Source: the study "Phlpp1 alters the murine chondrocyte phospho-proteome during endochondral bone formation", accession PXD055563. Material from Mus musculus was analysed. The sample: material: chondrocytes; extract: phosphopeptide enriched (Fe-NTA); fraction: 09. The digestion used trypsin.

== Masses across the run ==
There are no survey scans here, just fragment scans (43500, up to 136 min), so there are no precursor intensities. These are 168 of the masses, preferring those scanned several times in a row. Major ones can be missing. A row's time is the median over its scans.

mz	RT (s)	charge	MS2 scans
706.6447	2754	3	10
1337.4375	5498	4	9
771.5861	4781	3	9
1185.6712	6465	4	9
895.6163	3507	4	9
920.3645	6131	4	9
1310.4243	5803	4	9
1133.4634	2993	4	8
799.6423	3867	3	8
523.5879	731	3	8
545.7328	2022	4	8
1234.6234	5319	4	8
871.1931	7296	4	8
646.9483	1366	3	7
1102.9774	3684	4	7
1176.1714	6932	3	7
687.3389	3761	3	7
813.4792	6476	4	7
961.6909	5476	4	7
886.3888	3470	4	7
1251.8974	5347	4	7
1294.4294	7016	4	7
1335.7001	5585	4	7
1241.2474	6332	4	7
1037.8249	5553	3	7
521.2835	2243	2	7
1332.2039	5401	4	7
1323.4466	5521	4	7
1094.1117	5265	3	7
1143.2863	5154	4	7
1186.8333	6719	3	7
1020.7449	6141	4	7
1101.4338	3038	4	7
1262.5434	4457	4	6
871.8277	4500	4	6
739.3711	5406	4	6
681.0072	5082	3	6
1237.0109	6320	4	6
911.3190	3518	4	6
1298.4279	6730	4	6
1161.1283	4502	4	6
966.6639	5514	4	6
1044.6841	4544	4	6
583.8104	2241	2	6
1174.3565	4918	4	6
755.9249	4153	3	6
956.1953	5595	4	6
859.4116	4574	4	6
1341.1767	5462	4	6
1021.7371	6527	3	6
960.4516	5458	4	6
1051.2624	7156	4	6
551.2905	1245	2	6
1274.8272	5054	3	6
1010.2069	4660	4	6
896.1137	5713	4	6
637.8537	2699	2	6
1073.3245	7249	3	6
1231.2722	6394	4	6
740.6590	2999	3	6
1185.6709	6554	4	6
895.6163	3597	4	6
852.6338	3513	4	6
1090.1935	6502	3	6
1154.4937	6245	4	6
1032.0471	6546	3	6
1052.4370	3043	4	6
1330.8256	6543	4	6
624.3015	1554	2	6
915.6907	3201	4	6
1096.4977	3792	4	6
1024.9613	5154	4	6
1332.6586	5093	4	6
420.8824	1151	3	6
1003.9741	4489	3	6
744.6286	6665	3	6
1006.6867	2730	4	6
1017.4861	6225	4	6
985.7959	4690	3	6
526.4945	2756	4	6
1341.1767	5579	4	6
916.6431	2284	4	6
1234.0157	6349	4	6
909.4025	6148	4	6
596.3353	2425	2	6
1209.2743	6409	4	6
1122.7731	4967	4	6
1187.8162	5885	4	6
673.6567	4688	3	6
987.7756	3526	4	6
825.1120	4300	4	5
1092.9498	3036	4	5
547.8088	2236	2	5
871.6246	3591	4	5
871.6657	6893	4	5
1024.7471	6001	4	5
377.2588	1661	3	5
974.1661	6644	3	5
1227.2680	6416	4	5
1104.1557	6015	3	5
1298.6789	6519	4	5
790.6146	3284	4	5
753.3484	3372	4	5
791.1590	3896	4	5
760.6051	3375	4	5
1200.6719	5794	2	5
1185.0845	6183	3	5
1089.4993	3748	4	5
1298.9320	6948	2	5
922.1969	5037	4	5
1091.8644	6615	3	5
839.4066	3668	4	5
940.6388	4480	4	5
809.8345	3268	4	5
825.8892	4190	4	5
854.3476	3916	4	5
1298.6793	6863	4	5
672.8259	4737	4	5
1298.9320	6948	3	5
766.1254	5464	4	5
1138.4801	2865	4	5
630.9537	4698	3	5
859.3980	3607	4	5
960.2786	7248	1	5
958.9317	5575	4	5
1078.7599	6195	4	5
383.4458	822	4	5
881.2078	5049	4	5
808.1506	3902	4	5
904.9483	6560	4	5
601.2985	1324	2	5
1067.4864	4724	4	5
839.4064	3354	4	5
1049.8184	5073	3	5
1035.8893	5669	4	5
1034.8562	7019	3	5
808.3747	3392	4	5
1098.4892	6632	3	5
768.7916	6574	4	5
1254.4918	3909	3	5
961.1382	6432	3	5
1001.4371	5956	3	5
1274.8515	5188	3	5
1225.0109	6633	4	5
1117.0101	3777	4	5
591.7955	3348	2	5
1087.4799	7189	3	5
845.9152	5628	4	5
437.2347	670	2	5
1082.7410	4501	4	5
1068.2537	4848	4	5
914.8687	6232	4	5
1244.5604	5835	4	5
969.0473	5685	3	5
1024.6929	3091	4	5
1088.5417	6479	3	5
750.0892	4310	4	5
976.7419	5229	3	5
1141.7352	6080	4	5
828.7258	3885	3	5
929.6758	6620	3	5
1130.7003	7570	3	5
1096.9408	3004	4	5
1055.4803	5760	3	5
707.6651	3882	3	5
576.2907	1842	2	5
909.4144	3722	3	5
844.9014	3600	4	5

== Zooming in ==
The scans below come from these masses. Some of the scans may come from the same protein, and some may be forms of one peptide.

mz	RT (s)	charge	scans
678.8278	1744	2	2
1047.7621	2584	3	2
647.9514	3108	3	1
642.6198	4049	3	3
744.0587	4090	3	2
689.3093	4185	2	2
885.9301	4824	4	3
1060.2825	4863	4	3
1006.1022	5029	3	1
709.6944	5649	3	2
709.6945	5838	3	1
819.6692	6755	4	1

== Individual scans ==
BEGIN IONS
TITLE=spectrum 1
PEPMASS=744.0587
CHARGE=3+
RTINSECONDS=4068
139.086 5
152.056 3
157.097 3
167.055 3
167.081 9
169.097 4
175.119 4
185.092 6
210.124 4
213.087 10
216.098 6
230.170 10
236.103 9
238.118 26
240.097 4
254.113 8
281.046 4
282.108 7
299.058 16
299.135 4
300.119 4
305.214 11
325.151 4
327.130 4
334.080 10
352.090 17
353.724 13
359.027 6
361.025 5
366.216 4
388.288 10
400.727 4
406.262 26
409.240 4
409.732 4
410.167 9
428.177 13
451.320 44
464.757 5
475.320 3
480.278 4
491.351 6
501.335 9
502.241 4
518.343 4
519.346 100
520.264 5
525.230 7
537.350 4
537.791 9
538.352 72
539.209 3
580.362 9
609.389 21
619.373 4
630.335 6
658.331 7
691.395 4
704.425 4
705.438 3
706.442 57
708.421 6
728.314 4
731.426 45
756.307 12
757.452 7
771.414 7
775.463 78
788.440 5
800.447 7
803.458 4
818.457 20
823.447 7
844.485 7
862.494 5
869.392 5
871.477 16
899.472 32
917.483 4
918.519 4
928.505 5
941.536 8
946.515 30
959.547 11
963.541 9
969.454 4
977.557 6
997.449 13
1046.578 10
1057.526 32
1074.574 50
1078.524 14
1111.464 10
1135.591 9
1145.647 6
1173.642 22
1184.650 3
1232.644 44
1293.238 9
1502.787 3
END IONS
Ranked matches:
1. (+304.21)-TLPDSQQVPSS(+79.97)PASK(+304.21) (confidence 0.95)
Fragment assignments:
internal PS-CO 157.097
internal PS-H2O 167.081
internal PA 169.097
internal PS 185.092
internal PD 213.087
internal SQ 216.098
internal PDS-H2O 282.108
internal PDS 300.119
intact tag 305.214
internal PSS(+79.97)-H2O 334.080
internal PSS(+79.97) 352.090
y4(2+) 353.724
b1 406.262
internal PDSQ 428.177
y1 451.320
y7-H3PO4(2+) 480.278
a2 491.351
b2-H2O 501.335
b2 519.346
y7-H2O(2+) 520.264
y2 538.352
y3 609.389
y4 706.442
b4 731.426
y5-H3PO4 775.463
b5-H2O 800.447
b5 818.457
y6-H3PO4 862.494
a6 918.519
b6-H2O 928.505
b6 946.515
y7-H3PO4 959.547
a7 1046.578
y7 1057.526
b7 1074.574
a8 1145.647
b8 1173.642

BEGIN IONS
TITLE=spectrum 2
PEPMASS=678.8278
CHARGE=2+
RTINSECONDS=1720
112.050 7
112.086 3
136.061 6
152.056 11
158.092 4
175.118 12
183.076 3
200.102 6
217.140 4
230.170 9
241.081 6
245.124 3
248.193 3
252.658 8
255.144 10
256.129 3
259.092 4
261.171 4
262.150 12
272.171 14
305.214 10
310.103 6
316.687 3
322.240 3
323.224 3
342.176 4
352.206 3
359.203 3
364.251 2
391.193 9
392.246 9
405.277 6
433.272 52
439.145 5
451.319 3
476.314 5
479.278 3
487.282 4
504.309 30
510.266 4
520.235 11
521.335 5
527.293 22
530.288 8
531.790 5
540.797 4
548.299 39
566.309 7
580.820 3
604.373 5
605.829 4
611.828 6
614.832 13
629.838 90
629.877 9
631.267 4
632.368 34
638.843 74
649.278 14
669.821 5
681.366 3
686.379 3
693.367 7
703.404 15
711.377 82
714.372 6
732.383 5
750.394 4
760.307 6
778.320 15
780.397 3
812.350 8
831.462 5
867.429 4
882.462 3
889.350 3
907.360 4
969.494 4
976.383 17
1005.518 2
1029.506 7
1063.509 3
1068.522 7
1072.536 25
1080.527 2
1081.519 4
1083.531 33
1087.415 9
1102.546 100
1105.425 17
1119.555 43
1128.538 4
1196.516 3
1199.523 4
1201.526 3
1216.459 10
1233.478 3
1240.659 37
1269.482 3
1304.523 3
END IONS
Ranked matches:
1. (+304.21)-SSS(+79.97)PSPASPR (confidence 0.98)
Fragment assignments:
immonium R-NH3 112.086
y1-NH3 158.092
y1 175.118
y2-NH3 255.144
internal SPA 256.129
y2 272.171
intact tag 305.214
y3-NH3 342.176
y3 359.203
a1 364.251
b1 392.246
b2 479.278
y5-NH3 510.266
y5 527.293
b3-H3PO4 548.299
prec-H3PO4(2+) 629.838
prec-H2O(2+) 669.821
y7-H2O 693.367
y7 711.377
b5-H3PO4 732.383
y8-H3PO4 780.397
b5-H2O 812.350
y9-H3PO4 867.429

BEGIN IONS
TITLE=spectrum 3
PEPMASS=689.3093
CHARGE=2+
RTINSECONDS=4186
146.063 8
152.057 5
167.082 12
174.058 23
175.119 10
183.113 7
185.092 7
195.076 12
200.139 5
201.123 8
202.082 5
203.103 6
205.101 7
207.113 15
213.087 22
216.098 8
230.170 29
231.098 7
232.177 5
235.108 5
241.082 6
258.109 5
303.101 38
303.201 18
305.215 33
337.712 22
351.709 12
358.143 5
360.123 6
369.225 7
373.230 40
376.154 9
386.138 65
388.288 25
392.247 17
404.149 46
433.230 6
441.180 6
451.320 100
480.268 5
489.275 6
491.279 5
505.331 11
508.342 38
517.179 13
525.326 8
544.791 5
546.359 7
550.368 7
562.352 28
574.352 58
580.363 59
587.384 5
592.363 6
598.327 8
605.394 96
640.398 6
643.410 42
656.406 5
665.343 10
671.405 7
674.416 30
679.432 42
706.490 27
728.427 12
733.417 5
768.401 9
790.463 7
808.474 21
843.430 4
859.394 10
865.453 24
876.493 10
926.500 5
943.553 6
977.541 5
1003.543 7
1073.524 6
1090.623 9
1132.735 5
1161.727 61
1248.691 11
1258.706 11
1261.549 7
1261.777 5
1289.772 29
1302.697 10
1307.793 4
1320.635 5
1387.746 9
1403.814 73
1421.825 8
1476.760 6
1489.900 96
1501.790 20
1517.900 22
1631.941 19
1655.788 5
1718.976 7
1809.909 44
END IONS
Ranked matches:
1. (+42.01)-METMAS(+79.97)PGK(+304.21) (confidence 0.99)
Fragment assignments:
a1 146.063
b1 174.058
b2 303.101
intact tag 305.215
y4-H3PO4(2+) 337.712
y5-H3PO4(2+) 373.230
a3 376.154
b3-H2O 386.138
b3 404.149
y1 451.320
y7-H3PO4(2+) 489.275
y2 508.342
b4-H2O 517.179
y3-H2O 587.384
y3 605.394
y4-H3PO4 674.416
y5 843.430
y6-H3PO4 876.493
y7-H3PO4 977.541

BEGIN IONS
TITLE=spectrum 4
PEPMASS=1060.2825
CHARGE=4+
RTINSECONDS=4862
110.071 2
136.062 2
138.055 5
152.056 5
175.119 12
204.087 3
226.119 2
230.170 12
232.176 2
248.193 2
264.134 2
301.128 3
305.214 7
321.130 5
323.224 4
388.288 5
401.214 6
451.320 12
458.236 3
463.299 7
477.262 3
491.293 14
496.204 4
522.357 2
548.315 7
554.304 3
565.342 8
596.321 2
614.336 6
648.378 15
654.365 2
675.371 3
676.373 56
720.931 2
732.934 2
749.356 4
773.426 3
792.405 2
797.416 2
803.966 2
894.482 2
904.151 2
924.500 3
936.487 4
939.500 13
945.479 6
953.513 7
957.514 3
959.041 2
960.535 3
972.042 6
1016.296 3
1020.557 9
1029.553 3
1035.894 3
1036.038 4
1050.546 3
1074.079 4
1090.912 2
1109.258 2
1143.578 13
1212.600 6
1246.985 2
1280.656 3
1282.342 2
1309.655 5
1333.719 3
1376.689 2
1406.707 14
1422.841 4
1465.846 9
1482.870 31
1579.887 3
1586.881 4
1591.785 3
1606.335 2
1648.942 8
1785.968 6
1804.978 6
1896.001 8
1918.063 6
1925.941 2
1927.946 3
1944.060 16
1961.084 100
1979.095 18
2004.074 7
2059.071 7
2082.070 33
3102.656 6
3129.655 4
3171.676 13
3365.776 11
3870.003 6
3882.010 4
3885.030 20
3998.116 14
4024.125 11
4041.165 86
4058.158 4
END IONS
Ranked matches:
1. (+304.21)-WGQPPSPT(+79.97)PVPRPPDADPNTPS(+79.97)PK(+304.21)PLEGRPER (confidence 0.70)
2. (+304.21)-WGQPPS(+79.97)PTPVPRPPDADPNTPS(+79.97)PK(+304.21)PLEGRPER (confidence 0.25)
Localization is not certain.
Fragment assignments (first sequence):
y1 175.119
internal QP 226.119
intact tag 305.214
y3 401.214
a1 463.299
y8(2+) 477.262
b1 491.293
internal PPDAD 496.204
b2 548.315
y5-H2O 596.321
y5 614.336
a3 648.378
b3 676.373
y10-H2O(2+) 732.934
b4 773.426
b6-H2O 939.500
y8 953.513
b6 957.514
y17-H3PO4(2+) 1074.079
b10-H3PO4 1333.719
y10-NH3 1465.846
y10 1482.870
b12-H3PO4 1586.881
y12-H3PO4 1648.942
b15-H3PO4 1896.001
y15-H3PO4 1961.084
y15 2059.071
b17-H3PO4 2082.070

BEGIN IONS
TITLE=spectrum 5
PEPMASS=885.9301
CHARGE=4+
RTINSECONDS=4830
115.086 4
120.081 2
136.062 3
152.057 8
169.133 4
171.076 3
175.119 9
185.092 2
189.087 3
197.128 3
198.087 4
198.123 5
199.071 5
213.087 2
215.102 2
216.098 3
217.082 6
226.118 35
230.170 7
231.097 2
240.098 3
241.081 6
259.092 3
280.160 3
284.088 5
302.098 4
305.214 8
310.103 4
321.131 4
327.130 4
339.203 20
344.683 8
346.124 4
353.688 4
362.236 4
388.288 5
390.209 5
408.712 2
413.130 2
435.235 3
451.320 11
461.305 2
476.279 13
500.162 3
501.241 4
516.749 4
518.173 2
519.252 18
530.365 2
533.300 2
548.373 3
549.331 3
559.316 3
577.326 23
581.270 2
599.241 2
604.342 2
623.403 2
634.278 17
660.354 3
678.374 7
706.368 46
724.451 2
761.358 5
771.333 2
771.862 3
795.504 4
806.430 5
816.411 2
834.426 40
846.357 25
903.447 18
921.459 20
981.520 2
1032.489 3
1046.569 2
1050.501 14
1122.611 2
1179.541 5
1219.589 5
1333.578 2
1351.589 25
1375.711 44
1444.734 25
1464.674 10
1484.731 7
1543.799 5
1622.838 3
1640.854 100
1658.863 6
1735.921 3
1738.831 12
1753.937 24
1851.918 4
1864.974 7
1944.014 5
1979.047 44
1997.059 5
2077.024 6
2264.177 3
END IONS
Ranked matches:
1. (+304.21)-GNTEQSEEGDLPQLPVS(+79.97)PK(+304.21)PDDEQSR (confidence 0.99)
Fragment assignments:
internal PV-CO 169.133
y1 175.119
internal PD-CO 185.092
internal SE-CO 189.087
internal PV 197.128
internal NT-H2O 198.087
internal PQ-CO 198.123
internal SE-H2O 199.071
internal PD 213.087
internal NT 216.098
internal SE 217.082
internal PQ 226.118
internal TE 231.097
internal EE-H2O 241.081
internal EE 259.092
internal EGD-H2O 284.088
internal EGD 302.098
intact tag 305.214
internal LPQ 339.203
internal SEE 346.124
b1 362.236
y3 390.209
b2 476.279
y4-H2O 501.241
y4 519.252
internal PK(+304.21) 530.365
a3 549.331
b3-H2O 559.316
b3 577.326
y5 634.278
a4 678.374
b4 706.368
y10(2+) 771.862
a5 806.430
b5-H2O 816.411
b5 834.426
y7 846.357
b6-H2O 903.447
b6 921.459
b7-H2O 1032.489
y16-H3PO4(2+) 1046.569
b7 1050.501
b8 1179.541
b10-H2O 1333.578
b10 1351.589
y9 1375.711
y10-H3PO4 1444.734
b11 1464.674
y11-H3PO4 1543.799
y12-H3PO4 1640.854
y12 1738.831
y13-H3PO4 1753.937
y13 1851.918
y15-H3PO4 1979.047
y15 2077.024
y18-H3PO4 2264.177

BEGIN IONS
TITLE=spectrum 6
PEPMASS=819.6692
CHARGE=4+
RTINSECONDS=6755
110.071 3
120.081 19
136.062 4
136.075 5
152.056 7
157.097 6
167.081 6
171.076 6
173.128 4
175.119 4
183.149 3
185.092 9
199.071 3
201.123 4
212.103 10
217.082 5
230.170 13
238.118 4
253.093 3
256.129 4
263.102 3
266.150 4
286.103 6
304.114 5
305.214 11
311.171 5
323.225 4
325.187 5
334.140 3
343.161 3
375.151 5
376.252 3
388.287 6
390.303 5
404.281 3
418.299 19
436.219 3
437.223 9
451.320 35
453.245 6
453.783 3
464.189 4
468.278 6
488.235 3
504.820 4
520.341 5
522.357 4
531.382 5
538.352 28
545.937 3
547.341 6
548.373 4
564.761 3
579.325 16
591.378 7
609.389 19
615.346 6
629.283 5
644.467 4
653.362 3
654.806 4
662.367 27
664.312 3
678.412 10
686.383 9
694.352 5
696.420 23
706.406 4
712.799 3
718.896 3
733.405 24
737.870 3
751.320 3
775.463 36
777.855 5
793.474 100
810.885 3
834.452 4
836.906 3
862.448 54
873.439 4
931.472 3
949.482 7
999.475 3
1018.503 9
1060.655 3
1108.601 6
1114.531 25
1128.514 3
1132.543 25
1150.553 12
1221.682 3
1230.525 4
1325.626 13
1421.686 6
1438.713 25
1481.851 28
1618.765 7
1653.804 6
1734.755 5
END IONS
Ranked matches:
1. (+304.21)-LEDAESSNPNLQSLLS(+79.97)TDALPSASK(+304.21) (confidence 0.35)
2. (+304.21)-LEDAESSNPNLQS(+79.97)LLSTDALPSASK(+304.21) (confidence 0.25)
3. (+304.21)-LEDAESSNPNLQSLLST(+79.97)DALPSASK(+304.21) (confidence 0.15)
4. (+304.21)-LEDAESS(+79.97)NPNLQSLLSTDALPSASK(+304.21) (confidence 0.15)
Localization is not certain.
Fragment assignments (first sequence):
internal PS-CO 157.097
internal PS-H2O 167.081
internal SL-CO 173.128
internal PS 185.092
internal ES-H2O 199.071
internal SL 201.123
internal NP 212.103
internal ES 217.082
internal PSA-H2O 238.118
internal PSA 256.129
internal ESS-H2O 286.103
internal ESS 304.114
intact tag 305.214
internal PNL 325.187
internal PSAS 343.161
internal AESS 375.151
a1 390.303
b1 418.299
y1 451.320
internal PNLQ 453.245
y6(2+) 453.783
y2-H2O 520.341
y2 538.352
b2 547.341
y3-H2O 591.378
y3 609.389
internal PNLQSL 653.362
b3 662.367
y4-H2O 678.412
y4 696.420
b4 733.405
y5-H2O 775.463
y5 793.474
a5 834.452
b5 862.448
b6-H2O 931.472
b6 949.482
b7-H2O 1018.503
b8-H2O 1132.543
b8 1150.553

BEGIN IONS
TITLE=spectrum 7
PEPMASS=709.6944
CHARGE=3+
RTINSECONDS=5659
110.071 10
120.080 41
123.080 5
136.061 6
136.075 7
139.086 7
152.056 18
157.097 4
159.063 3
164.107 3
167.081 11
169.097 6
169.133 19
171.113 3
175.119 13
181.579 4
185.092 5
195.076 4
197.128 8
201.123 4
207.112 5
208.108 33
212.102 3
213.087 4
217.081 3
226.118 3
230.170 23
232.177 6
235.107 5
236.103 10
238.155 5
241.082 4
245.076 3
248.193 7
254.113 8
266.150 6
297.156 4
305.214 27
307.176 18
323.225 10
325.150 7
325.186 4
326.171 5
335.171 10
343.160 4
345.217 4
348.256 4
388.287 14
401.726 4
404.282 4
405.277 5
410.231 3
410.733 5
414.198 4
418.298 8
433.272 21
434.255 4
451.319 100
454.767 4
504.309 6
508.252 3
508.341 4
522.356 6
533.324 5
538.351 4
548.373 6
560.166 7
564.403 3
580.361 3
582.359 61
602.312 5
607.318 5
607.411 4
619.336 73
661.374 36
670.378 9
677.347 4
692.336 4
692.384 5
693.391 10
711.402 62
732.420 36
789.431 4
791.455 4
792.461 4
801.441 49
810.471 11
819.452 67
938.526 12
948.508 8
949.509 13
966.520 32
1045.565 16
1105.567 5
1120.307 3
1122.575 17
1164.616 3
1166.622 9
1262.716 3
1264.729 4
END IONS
Ranked matches:
1. (+304.21)-QADLSFSS(+79.97)PVEMK(+304.21) (confidence 0.85)
2. (+304.21)-QADLSFS(+79.97)SPVEMK(+304.21) (confidence 0.10)
Localization is not certain.
Fragment assignments (first sequence):
immonium F 120.080
internal PV-CO 169.133
internal PV 197.128
internal LS 201.123
internal SF-CO 207.112
internal SF 235.107
intact tag 305.214
internal PVE 326.171
a1 405.277
b1 433.272
y1 451.319
b2 504.309
y2 582.359
b3-NH3 602.312
b3 619.336
y3-H2O 693.391
y3 711.402
b4 732.420
a5 791.455
y4-H2O 792.461
b5-H2O 801.441
y4 810.471
b5 819.452
a6 938.526
b6-H2O 948.508
b6 966.520
b8-H3PO4 1122.575

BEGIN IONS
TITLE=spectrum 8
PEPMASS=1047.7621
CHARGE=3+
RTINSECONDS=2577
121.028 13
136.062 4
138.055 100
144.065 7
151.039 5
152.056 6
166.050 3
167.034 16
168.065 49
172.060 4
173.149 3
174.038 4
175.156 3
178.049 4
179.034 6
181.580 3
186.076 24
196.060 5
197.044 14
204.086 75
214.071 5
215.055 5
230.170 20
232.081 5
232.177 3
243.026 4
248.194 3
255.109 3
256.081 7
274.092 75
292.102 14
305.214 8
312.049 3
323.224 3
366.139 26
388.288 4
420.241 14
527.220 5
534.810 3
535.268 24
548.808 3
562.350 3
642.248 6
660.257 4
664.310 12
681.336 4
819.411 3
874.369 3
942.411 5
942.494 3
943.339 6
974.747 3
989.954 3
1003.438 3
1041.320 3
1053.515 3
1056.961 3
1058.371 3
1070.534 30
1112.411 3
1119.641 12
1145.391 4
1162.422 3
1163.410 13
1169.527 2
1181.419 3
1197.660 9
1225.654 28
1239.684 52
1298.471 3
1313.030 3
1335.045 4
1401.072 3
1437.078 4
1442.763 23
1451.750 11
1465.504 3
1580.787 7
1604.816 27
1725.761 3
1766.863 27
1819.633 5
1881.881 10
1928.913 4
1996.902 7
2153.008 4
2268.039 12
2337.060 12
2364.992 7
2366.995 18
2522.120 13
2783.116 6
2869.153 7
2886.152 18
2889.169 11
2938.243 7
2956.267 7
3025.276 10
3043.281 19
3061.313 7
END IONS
Ranked matches:
1. (+304.21)-DDEK(+304.21)EPEEGEDDRDS(+79.97)ANGEDDS (confidence 0.99)
Fragment assignments:
intact tag 305.214
b1 420.241
b2 535.268
b4(2+) 548.808
b3 664.310
b9(2+) 819.411
b12-H2O(2+) 989.954
y11-H3PO4 1162.422
a5 1197.660
b5 1225.654
b7 1451.750
b8 1580.787
b10 1766.863
b11 1881.881
b12 1996.902
b13 2153.008
b14 2268.039
b15-H3PO4 2337.060
b17-H3PO4 2522.120
b21-H3PO4 2938.243

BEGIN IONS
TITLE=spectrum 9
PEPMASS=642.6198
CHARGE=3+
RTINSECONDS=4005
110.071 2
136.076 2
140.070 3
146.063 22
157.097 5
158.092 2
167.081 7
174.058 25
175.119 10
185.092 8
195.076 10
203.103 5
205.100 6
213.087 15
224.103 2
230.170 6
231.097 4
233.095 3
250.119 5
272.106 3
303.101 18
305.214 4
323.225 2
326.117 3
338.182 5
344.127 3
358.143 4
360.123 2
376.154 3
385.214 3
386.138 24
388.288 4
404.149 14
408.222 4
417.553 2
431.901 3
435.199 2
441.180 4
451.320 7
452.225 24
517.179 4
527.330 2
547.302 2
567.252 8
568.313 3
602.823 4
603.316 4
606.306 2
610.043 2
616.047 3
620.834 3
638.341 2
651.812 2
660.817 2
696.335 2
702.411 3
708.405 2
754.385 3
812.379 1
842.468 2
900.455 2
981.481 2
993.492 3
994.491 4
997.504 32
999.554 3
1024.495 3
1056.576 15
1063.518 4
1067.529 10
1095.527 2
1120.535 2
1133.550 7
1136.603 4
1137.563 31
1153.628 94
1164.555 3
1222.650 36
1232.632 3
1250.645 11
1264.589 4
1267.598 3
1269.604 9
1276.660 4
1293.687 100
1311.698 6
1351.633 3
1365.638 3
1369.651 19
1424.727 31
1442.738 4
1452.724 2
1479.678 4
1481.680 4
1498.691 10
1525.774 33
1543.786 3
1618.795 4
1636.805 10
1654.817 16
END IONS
Compared with scan 3, the neutral mass is about 548.23 Da heavier. Shared peaks include scan 3's b1, b2 and b3. Shifted by that mass: that scan's y1 to 999.554 (y5 here), y2 to 1056.576 (y6 here), y3 to 1153.628 (y7 here).
Ranked matches:
1. (+42.01)-METMAS(+79.97)PGK(+304.21)DNYR (confidence 0.99)
Fragment assignments:
immonium Y 136.076
a1 146.063
y1-NH3 158.092
b1 174.058
y1 175.119
internal ET-CO 203.103
internal TM-CO 205.100
internal ET-H2O 213.087
internal ET 231.097
internal TM 233.095
b2 303.101
intact tag 305.214
y2 338.182
a3 376.154
b3-H2O 386.138
b3 404.149
y3-NH3 435.199
y3 452.225
b4-H2O 517.179
y4 567.252
y7-H2O(2+) 568.313
y8-H2O(2+) 651.812
y8(2+) 660.817
y9(2+) 696.335
internal PGK(+304.21)D 702.411
internal S(+79.97)PGK(+304.21) 754.385
y11(2+) 812.379
y5 999.554
y6 1056.576
y7-NH3 1136.603
y7 1153.628
y8-H3PO4 1222.650
y9-H3PO4 1293.687
y10-H3PO4 1424.727
y11-H3PO4 1525.774
y12-H3PO4 1654.817

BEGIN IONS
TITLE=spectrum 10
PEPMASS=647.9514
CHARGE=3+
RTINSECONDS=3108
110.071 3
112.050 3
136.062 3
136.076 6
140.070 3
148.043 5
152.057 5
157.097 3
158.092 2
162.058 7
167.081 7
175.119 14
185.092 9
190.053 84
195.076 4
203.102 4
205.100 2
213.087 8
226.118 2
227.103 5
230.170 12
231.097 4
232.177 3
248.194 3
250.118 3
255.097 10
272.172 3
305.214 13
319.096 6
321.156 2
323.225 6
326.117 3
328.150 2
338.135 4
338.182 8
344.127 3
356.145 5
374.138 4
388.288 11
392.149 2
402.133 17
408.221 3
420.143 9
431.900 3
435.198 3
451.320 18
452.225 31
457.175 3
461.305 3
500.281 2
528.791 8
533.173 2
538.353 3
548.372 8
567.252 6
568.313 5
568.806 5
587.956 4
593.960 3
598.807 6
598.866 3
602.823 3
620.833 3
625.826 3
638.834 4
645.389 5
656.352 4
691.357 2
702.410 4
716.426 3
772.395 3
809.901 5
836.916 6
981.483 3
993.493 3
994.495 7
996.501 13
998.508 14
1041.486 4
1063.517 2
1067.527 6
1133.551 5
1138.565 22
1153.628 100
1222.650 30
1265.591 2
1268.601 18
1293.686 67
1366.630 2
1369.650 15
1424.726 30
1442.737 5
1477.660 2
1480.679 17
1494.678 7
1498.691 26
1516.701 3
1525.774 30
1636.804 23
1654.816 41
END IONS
Relative to scan 9, the neutral mass is about 15.99 Da heavier. The peaks in common include that scan's y1, y2, y3, y4 and y7. Shifted by that mass: that scan's b1 to 190.053, b2 to 319.096, b3 to 420.143.
Ranked matches:
1. (+42.01)-M(+15.99)ETMAS(+79.97)PGK(+304.21)DNYR (confidence 0.75)
2. (+42.01)-M(+15.99)ET(+79.97)MASPGK(+304.21)DNYR (confidence 0.20)
Localization is not certain.
Fragment assignments (first sequence):
immonium Y 136.076
y1-NH3 158.092
a1 162.058
y1 175.119
b1 190.053
internal ET-CO 203.102
internal ET-H2O 213.087
internal ET 231.097
b2-CH4SO 255.097
intact tag 305.214
b2 319.096
y2-NH3 321.156
y2 338.182
b3-CH4SO 356.145
a3 392.149
b3-H2O 402.133
b3 420.143
y3-NH3 435.198
y3 452.225
y5(2+) 500.281
y6(2+) 528.791
b4-H2O 533.173
y4 567.252
y7-H2O(2+) 568.313
y7-NH3(2+) 568.806
internal PGK(+304.21)D 702.410
y7 1153.628
y8-H3PO4 1222.650
y9-H3PO4 1293.686
y10-H3PO4 1424.726
y11-H3PO4 1525.774
y12-H3PO4 1654.816

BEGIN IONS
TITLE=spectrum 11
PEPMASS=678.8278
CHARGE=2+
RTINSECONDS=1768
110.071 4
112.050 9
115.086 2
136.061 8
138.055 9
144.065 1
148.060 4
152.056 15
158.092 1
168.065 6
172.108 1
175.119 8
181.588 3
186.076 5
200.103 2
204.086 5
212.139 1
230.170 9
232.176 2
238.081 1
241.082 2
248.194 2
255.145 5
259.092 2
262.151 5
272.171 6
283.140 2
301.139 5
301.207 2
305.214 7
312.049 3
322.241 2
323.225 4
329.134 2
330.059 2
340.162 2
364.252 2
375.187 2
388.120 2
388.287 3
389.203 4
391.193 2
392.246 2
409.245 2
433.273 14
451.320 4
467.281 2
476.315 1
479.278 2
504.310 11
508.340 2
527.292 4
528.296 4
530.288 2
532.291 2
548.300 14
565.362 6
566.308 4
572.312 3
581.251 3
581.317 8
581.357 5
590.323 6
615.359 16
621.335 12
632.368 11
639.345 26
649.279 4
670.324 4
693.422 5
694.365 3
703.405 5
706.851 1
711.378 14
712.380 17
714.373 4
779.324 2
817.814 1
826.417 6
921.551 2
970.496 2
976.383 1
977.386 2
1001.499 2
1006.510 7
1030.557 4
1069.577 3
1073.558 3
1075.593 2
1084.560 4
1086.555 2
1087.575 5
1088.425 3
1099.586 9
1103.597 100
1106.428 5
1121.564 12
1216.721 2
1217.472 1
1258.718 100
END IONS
The same precursor as scan 2. Recurring here: scan 2's b1, b2, y1, y2, y5 and y7.
Ranked matches:
1. (+304.21)-SSS(+79.97)PSPASPR (confidence 0.85)
Fragment assignments:
y1-NH3 158.092
y1 175.119
y2-NH3 255.145
y2 272.171
intact tag 305.214
a1 364.252
b1 392.246
b2 479.278
y5 527.292
b3-H3PO4 548.300
y7 711.378
b9-H3PO4 1084.560

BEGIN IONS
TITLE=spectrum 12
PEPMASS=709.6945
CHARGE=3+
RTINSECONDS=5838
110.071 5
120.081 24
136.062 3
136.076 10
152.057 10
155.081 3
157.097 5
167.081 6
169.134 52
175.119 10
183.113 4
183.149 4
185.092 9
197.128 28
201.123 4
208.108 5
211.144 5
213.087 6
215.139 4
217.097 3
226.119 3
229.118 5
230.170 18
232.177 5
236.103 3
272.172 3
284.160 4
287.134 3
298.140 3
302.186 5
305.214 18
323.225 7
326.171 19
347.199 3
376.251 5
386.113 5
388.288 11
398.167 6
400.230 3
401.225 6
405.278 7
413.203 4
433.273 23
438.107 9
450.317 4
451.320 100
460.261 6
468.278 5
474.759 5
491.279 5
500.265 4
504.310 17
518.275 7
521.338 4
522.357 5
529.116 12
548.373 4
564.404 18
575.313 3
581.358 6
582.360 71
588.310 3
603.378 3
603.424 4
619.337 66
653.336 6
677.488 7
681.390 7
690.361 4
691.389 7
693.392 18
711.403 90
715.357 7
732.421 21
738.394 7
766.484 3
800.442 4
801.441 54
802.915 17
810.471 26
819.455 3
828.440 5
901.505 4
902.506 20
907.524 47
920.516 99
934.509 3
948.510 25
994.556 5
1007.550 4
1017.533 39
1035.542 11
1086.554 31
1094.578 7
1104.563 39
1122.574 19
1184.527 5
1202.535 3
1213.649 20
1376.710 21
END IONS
The same precursor as scan 7, but 3 min later. A modification may sit on another residue here, which would move the fragments between the two sites. Shared peaks include that scan's b1, b2, b3, b4, y1, y2, y3 and y4.
Ranked matches:
1. (+304.21)-QADLS(+79.97)FSSPVEMK(+304.21) (confidence 0.99)
Fragment assignments:
immonium F 120.081
internal SP-CO 157.097
internal SP-H2O 167.081
internal PV-CO 169.134
internal SP 185.092
internal PV 197.128
internal DL-CO 201.123
internal DL 229.118
internal SPV 284.160
intact tag 305.214
internal PVE 326.171
y3-H2O(2+) 347.199
a1 405.278
internal SPVE 413.203
b1 433.273
y1 451.320
b2 504.310
y2 582.360
b3 619.337
y3-H2O 693.392
y3 711.403
b4 732.421
b5-H3PO4 801.441
y4 810.471
y5 907.524
b6-H3PO4 948.510
y6 994.556
b7-H3PO4 1035.542
b8-H3PO4 1122.574
b8-H2O 1202.535

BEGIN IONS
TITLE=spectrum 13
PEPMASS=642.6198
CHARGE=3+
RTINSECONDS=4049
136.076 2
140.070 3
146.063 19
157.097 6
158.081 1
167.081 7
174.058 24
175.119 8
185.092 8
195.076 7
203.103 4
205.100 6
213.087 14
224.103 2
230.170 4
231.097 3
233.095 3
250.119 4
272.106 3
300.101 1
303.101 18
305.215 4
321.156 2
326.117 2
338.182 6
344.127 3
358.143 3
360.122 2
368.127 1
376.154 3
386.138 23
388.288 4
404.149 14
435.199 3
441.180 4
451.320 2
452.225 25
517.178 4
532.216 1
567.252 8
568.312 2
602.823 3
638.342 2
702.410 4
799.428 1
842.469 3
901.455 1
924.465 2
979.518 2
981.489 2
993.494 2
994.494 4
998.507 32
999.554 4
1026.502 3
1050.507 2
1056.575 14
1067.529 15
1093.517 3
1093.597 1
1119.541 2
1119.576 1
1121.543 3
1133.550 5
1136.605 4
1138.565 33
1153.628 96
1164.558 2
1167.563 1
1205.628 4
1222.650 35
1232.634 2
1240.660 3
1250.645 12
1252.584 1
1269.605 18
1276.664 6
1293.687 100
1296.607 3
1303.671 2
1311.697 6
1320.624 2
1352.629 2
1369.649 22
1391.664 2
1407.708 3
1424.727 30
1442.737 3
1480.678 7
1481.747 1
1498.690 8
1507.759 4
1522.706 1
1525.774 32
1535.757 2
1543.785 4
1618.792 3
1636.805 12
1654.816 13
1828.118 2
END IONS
Same precursor as scan 9. The peaks in common include that scan's b3, y1, y2, y3, y4, y5, y6 and y7.
Ranked matches:
1. (+42.01)-METMAS(+79.97)PGK(+304.21)DNYR (confidence 0.98)
Fragment assignments:
immonium Y 136.076
a1 146.063
b1 174.058
y1 175.119
internal ET-CO 203.103
internal TM-CO 205.100
internal ET-H2O 213.087
internal ET 231.097
internal TM 233.095
b2 303.101
intact tag 305.215
y2-NH3 321.156
y2 338.182
a3 376.154
b3-H2O 386.138
b3 404.149
y3-NH3 435.199
y3 452.225
b4-H2O 517.178
y4 567.252
y7-H2O(2+) 568.312
internal PGK(+304.21)D 702.410
internal PGK(+304.21)DNY 979.518
y5 999.554
y6 1056.575
y7-NH3 1136.605
y7 1153.628
y8-H3PO4 1222.650
y9-H3PO4 1293.687
y8 1320.624
y9 1391.664
y10-H3PO4 1424.727
y10 1522.706
y11-H3PO4 1525.774
y12-H3PO4 1654.816

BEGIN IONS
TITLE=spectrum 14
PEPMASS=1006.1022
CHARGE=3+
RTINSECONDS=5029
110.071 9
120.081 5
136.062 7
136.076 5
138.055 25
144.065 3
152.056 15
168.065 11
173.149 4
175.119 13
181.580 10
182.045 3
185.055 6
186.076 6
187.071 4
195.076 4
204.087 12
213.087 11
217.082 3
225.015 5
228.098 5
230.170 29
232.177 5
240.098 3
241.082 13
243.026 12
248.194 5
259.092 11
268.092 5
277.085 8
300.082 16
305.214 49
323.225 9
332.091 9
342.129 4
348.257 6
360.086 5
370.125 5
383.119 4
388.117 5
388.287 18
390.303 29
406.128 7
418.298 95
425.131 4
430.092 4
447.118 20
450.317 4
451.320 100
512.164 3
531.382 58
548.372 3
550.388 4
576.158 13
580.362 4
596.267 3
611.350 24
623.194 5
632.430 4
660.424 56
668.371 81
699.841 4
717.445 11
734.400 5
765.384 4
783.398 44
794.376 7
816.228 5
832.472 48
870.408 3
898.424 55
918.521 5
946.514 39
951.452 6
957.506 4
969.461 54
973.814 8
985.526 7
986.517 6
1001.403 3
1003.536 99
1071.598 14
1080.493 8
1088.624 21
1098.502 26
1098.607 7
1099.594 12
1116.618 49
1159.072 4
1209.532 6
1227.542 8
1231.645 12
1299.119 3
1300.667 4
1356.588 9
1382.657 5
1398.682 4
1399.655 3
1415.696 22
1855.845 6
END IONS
Ranked matches:
1. (+304.21)-ILEGDNGLDS(+79.97)DM(+15.99)EEEADDGC(+57.02)K(+304.21) (confidence 0.99)
Fragment assignments:
internal EG 187.071
internal EE-H2O 241.082
internal EE 259.092
internal M(+15.99)E 277.085
intact tag 305.214
internal M(+15.99)EE-H2O 388.117
a1 390.303
internal M(+15.99)EE 406.128
b1 418.298
y1 451.320
b2 531.382
y2 611.350
a3 632.430
b3 660.424
y3 668.371
b4 717.445
y4-H2O 765.384
y4 783.398
b5 832.472
y5 898.424
a6 918.521
b6 946.514
y6-H2O 951.452
y6 969.461
b7-H2O 985.526
b7-NH3 986.517
b7 1003.536
y7-H2O 1080.493
a8 1088.624
y7 1098.502
b8-H2O 1098.607
b8-NH3 1099.594
b8 1116.618
y8-H2O 1209.532
y8 1227.542
b9 1231.645
b10-H3PO4 1300.667
y9 1356.588
b11-H3PO4 1415.696

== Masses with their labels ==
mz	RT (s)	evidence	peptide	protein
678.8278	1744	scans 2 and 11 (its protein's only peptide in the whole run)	(+304.21)-SSS(+79.97)PSPASPR	Kif26b (rests on one peptide)
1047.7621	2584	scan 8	(+304.21)-DDEK(+304.21)EPEEGEDDRDS(+79.97)ANGEDDS	Hnrnpc
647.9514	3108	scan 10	(+42.01)-M(+15.99)ETMAS(+79.97)PGK(+304.21)DNYR (site uncertain)	Kpna6
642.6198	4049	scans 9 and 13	(+42.01)-METMAS(+79.97)PGK(+304.21)DNYR	Kpna6
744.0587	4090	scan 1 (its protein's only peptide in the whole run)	(+304.21)-TLPDSQQVPSS(+79.97)PASK(+304.21)	Rgs12 (rests on one peptide)
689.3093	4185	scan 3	(+42.01)-METMAS(+79.97)PGK(+304.21)	Kpna6
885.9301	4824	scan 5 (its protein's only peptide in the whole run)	(+304.21)-GNTEQSEEGDLPQLPVS(+79.97)PK(+304.21)PDDEQSR	Arid5a (rests on one peptide)
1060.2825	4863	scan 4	(+304.21)-WGQPPSPT(+79.97)PVPRPPDADPNTPS(+79.97)PK(+304.21)PLEGRPER (site uncertain)	Chd4
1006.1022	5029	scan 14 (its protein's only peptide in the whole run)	(+304.21)-ILEGDNGLDS(+79.97)DM(+15.99)EEEADDGC(+57.02)K(+304.21)	Caap1 (rests on one peptide)
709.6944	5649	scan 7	(+304.21)-QADLSFSS(+79.97)PVEMK(+304.21) (site uncertain)	Hnrnpc
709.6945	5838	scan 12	(+304.21)-QADLS(+79.97)FSSPVEMK(+304.21)	Hnrnpc
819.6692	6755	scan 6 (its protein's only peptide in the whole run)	(+304.21)-LEDAESSNPNLQSLLS(+79.97)TDALPSASK(+304.21) (site uncertain)	Asf1a (rests on one peptide)

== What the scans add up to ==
- Scans 3, 9, 10 and 13: 2 peptides of Importin subunit alpha-7 (Kpna6, O35345). These scans cover residues 1-13 of its 536 residues.
- Scans 7, 8 and 12: 2 peptides of Heterogeneous nuclear ribonucleoproteins C1/C2 (Hnrnpc, Q9Z204). These scans cover residues 225-237 and 292-313 of its 313 residues.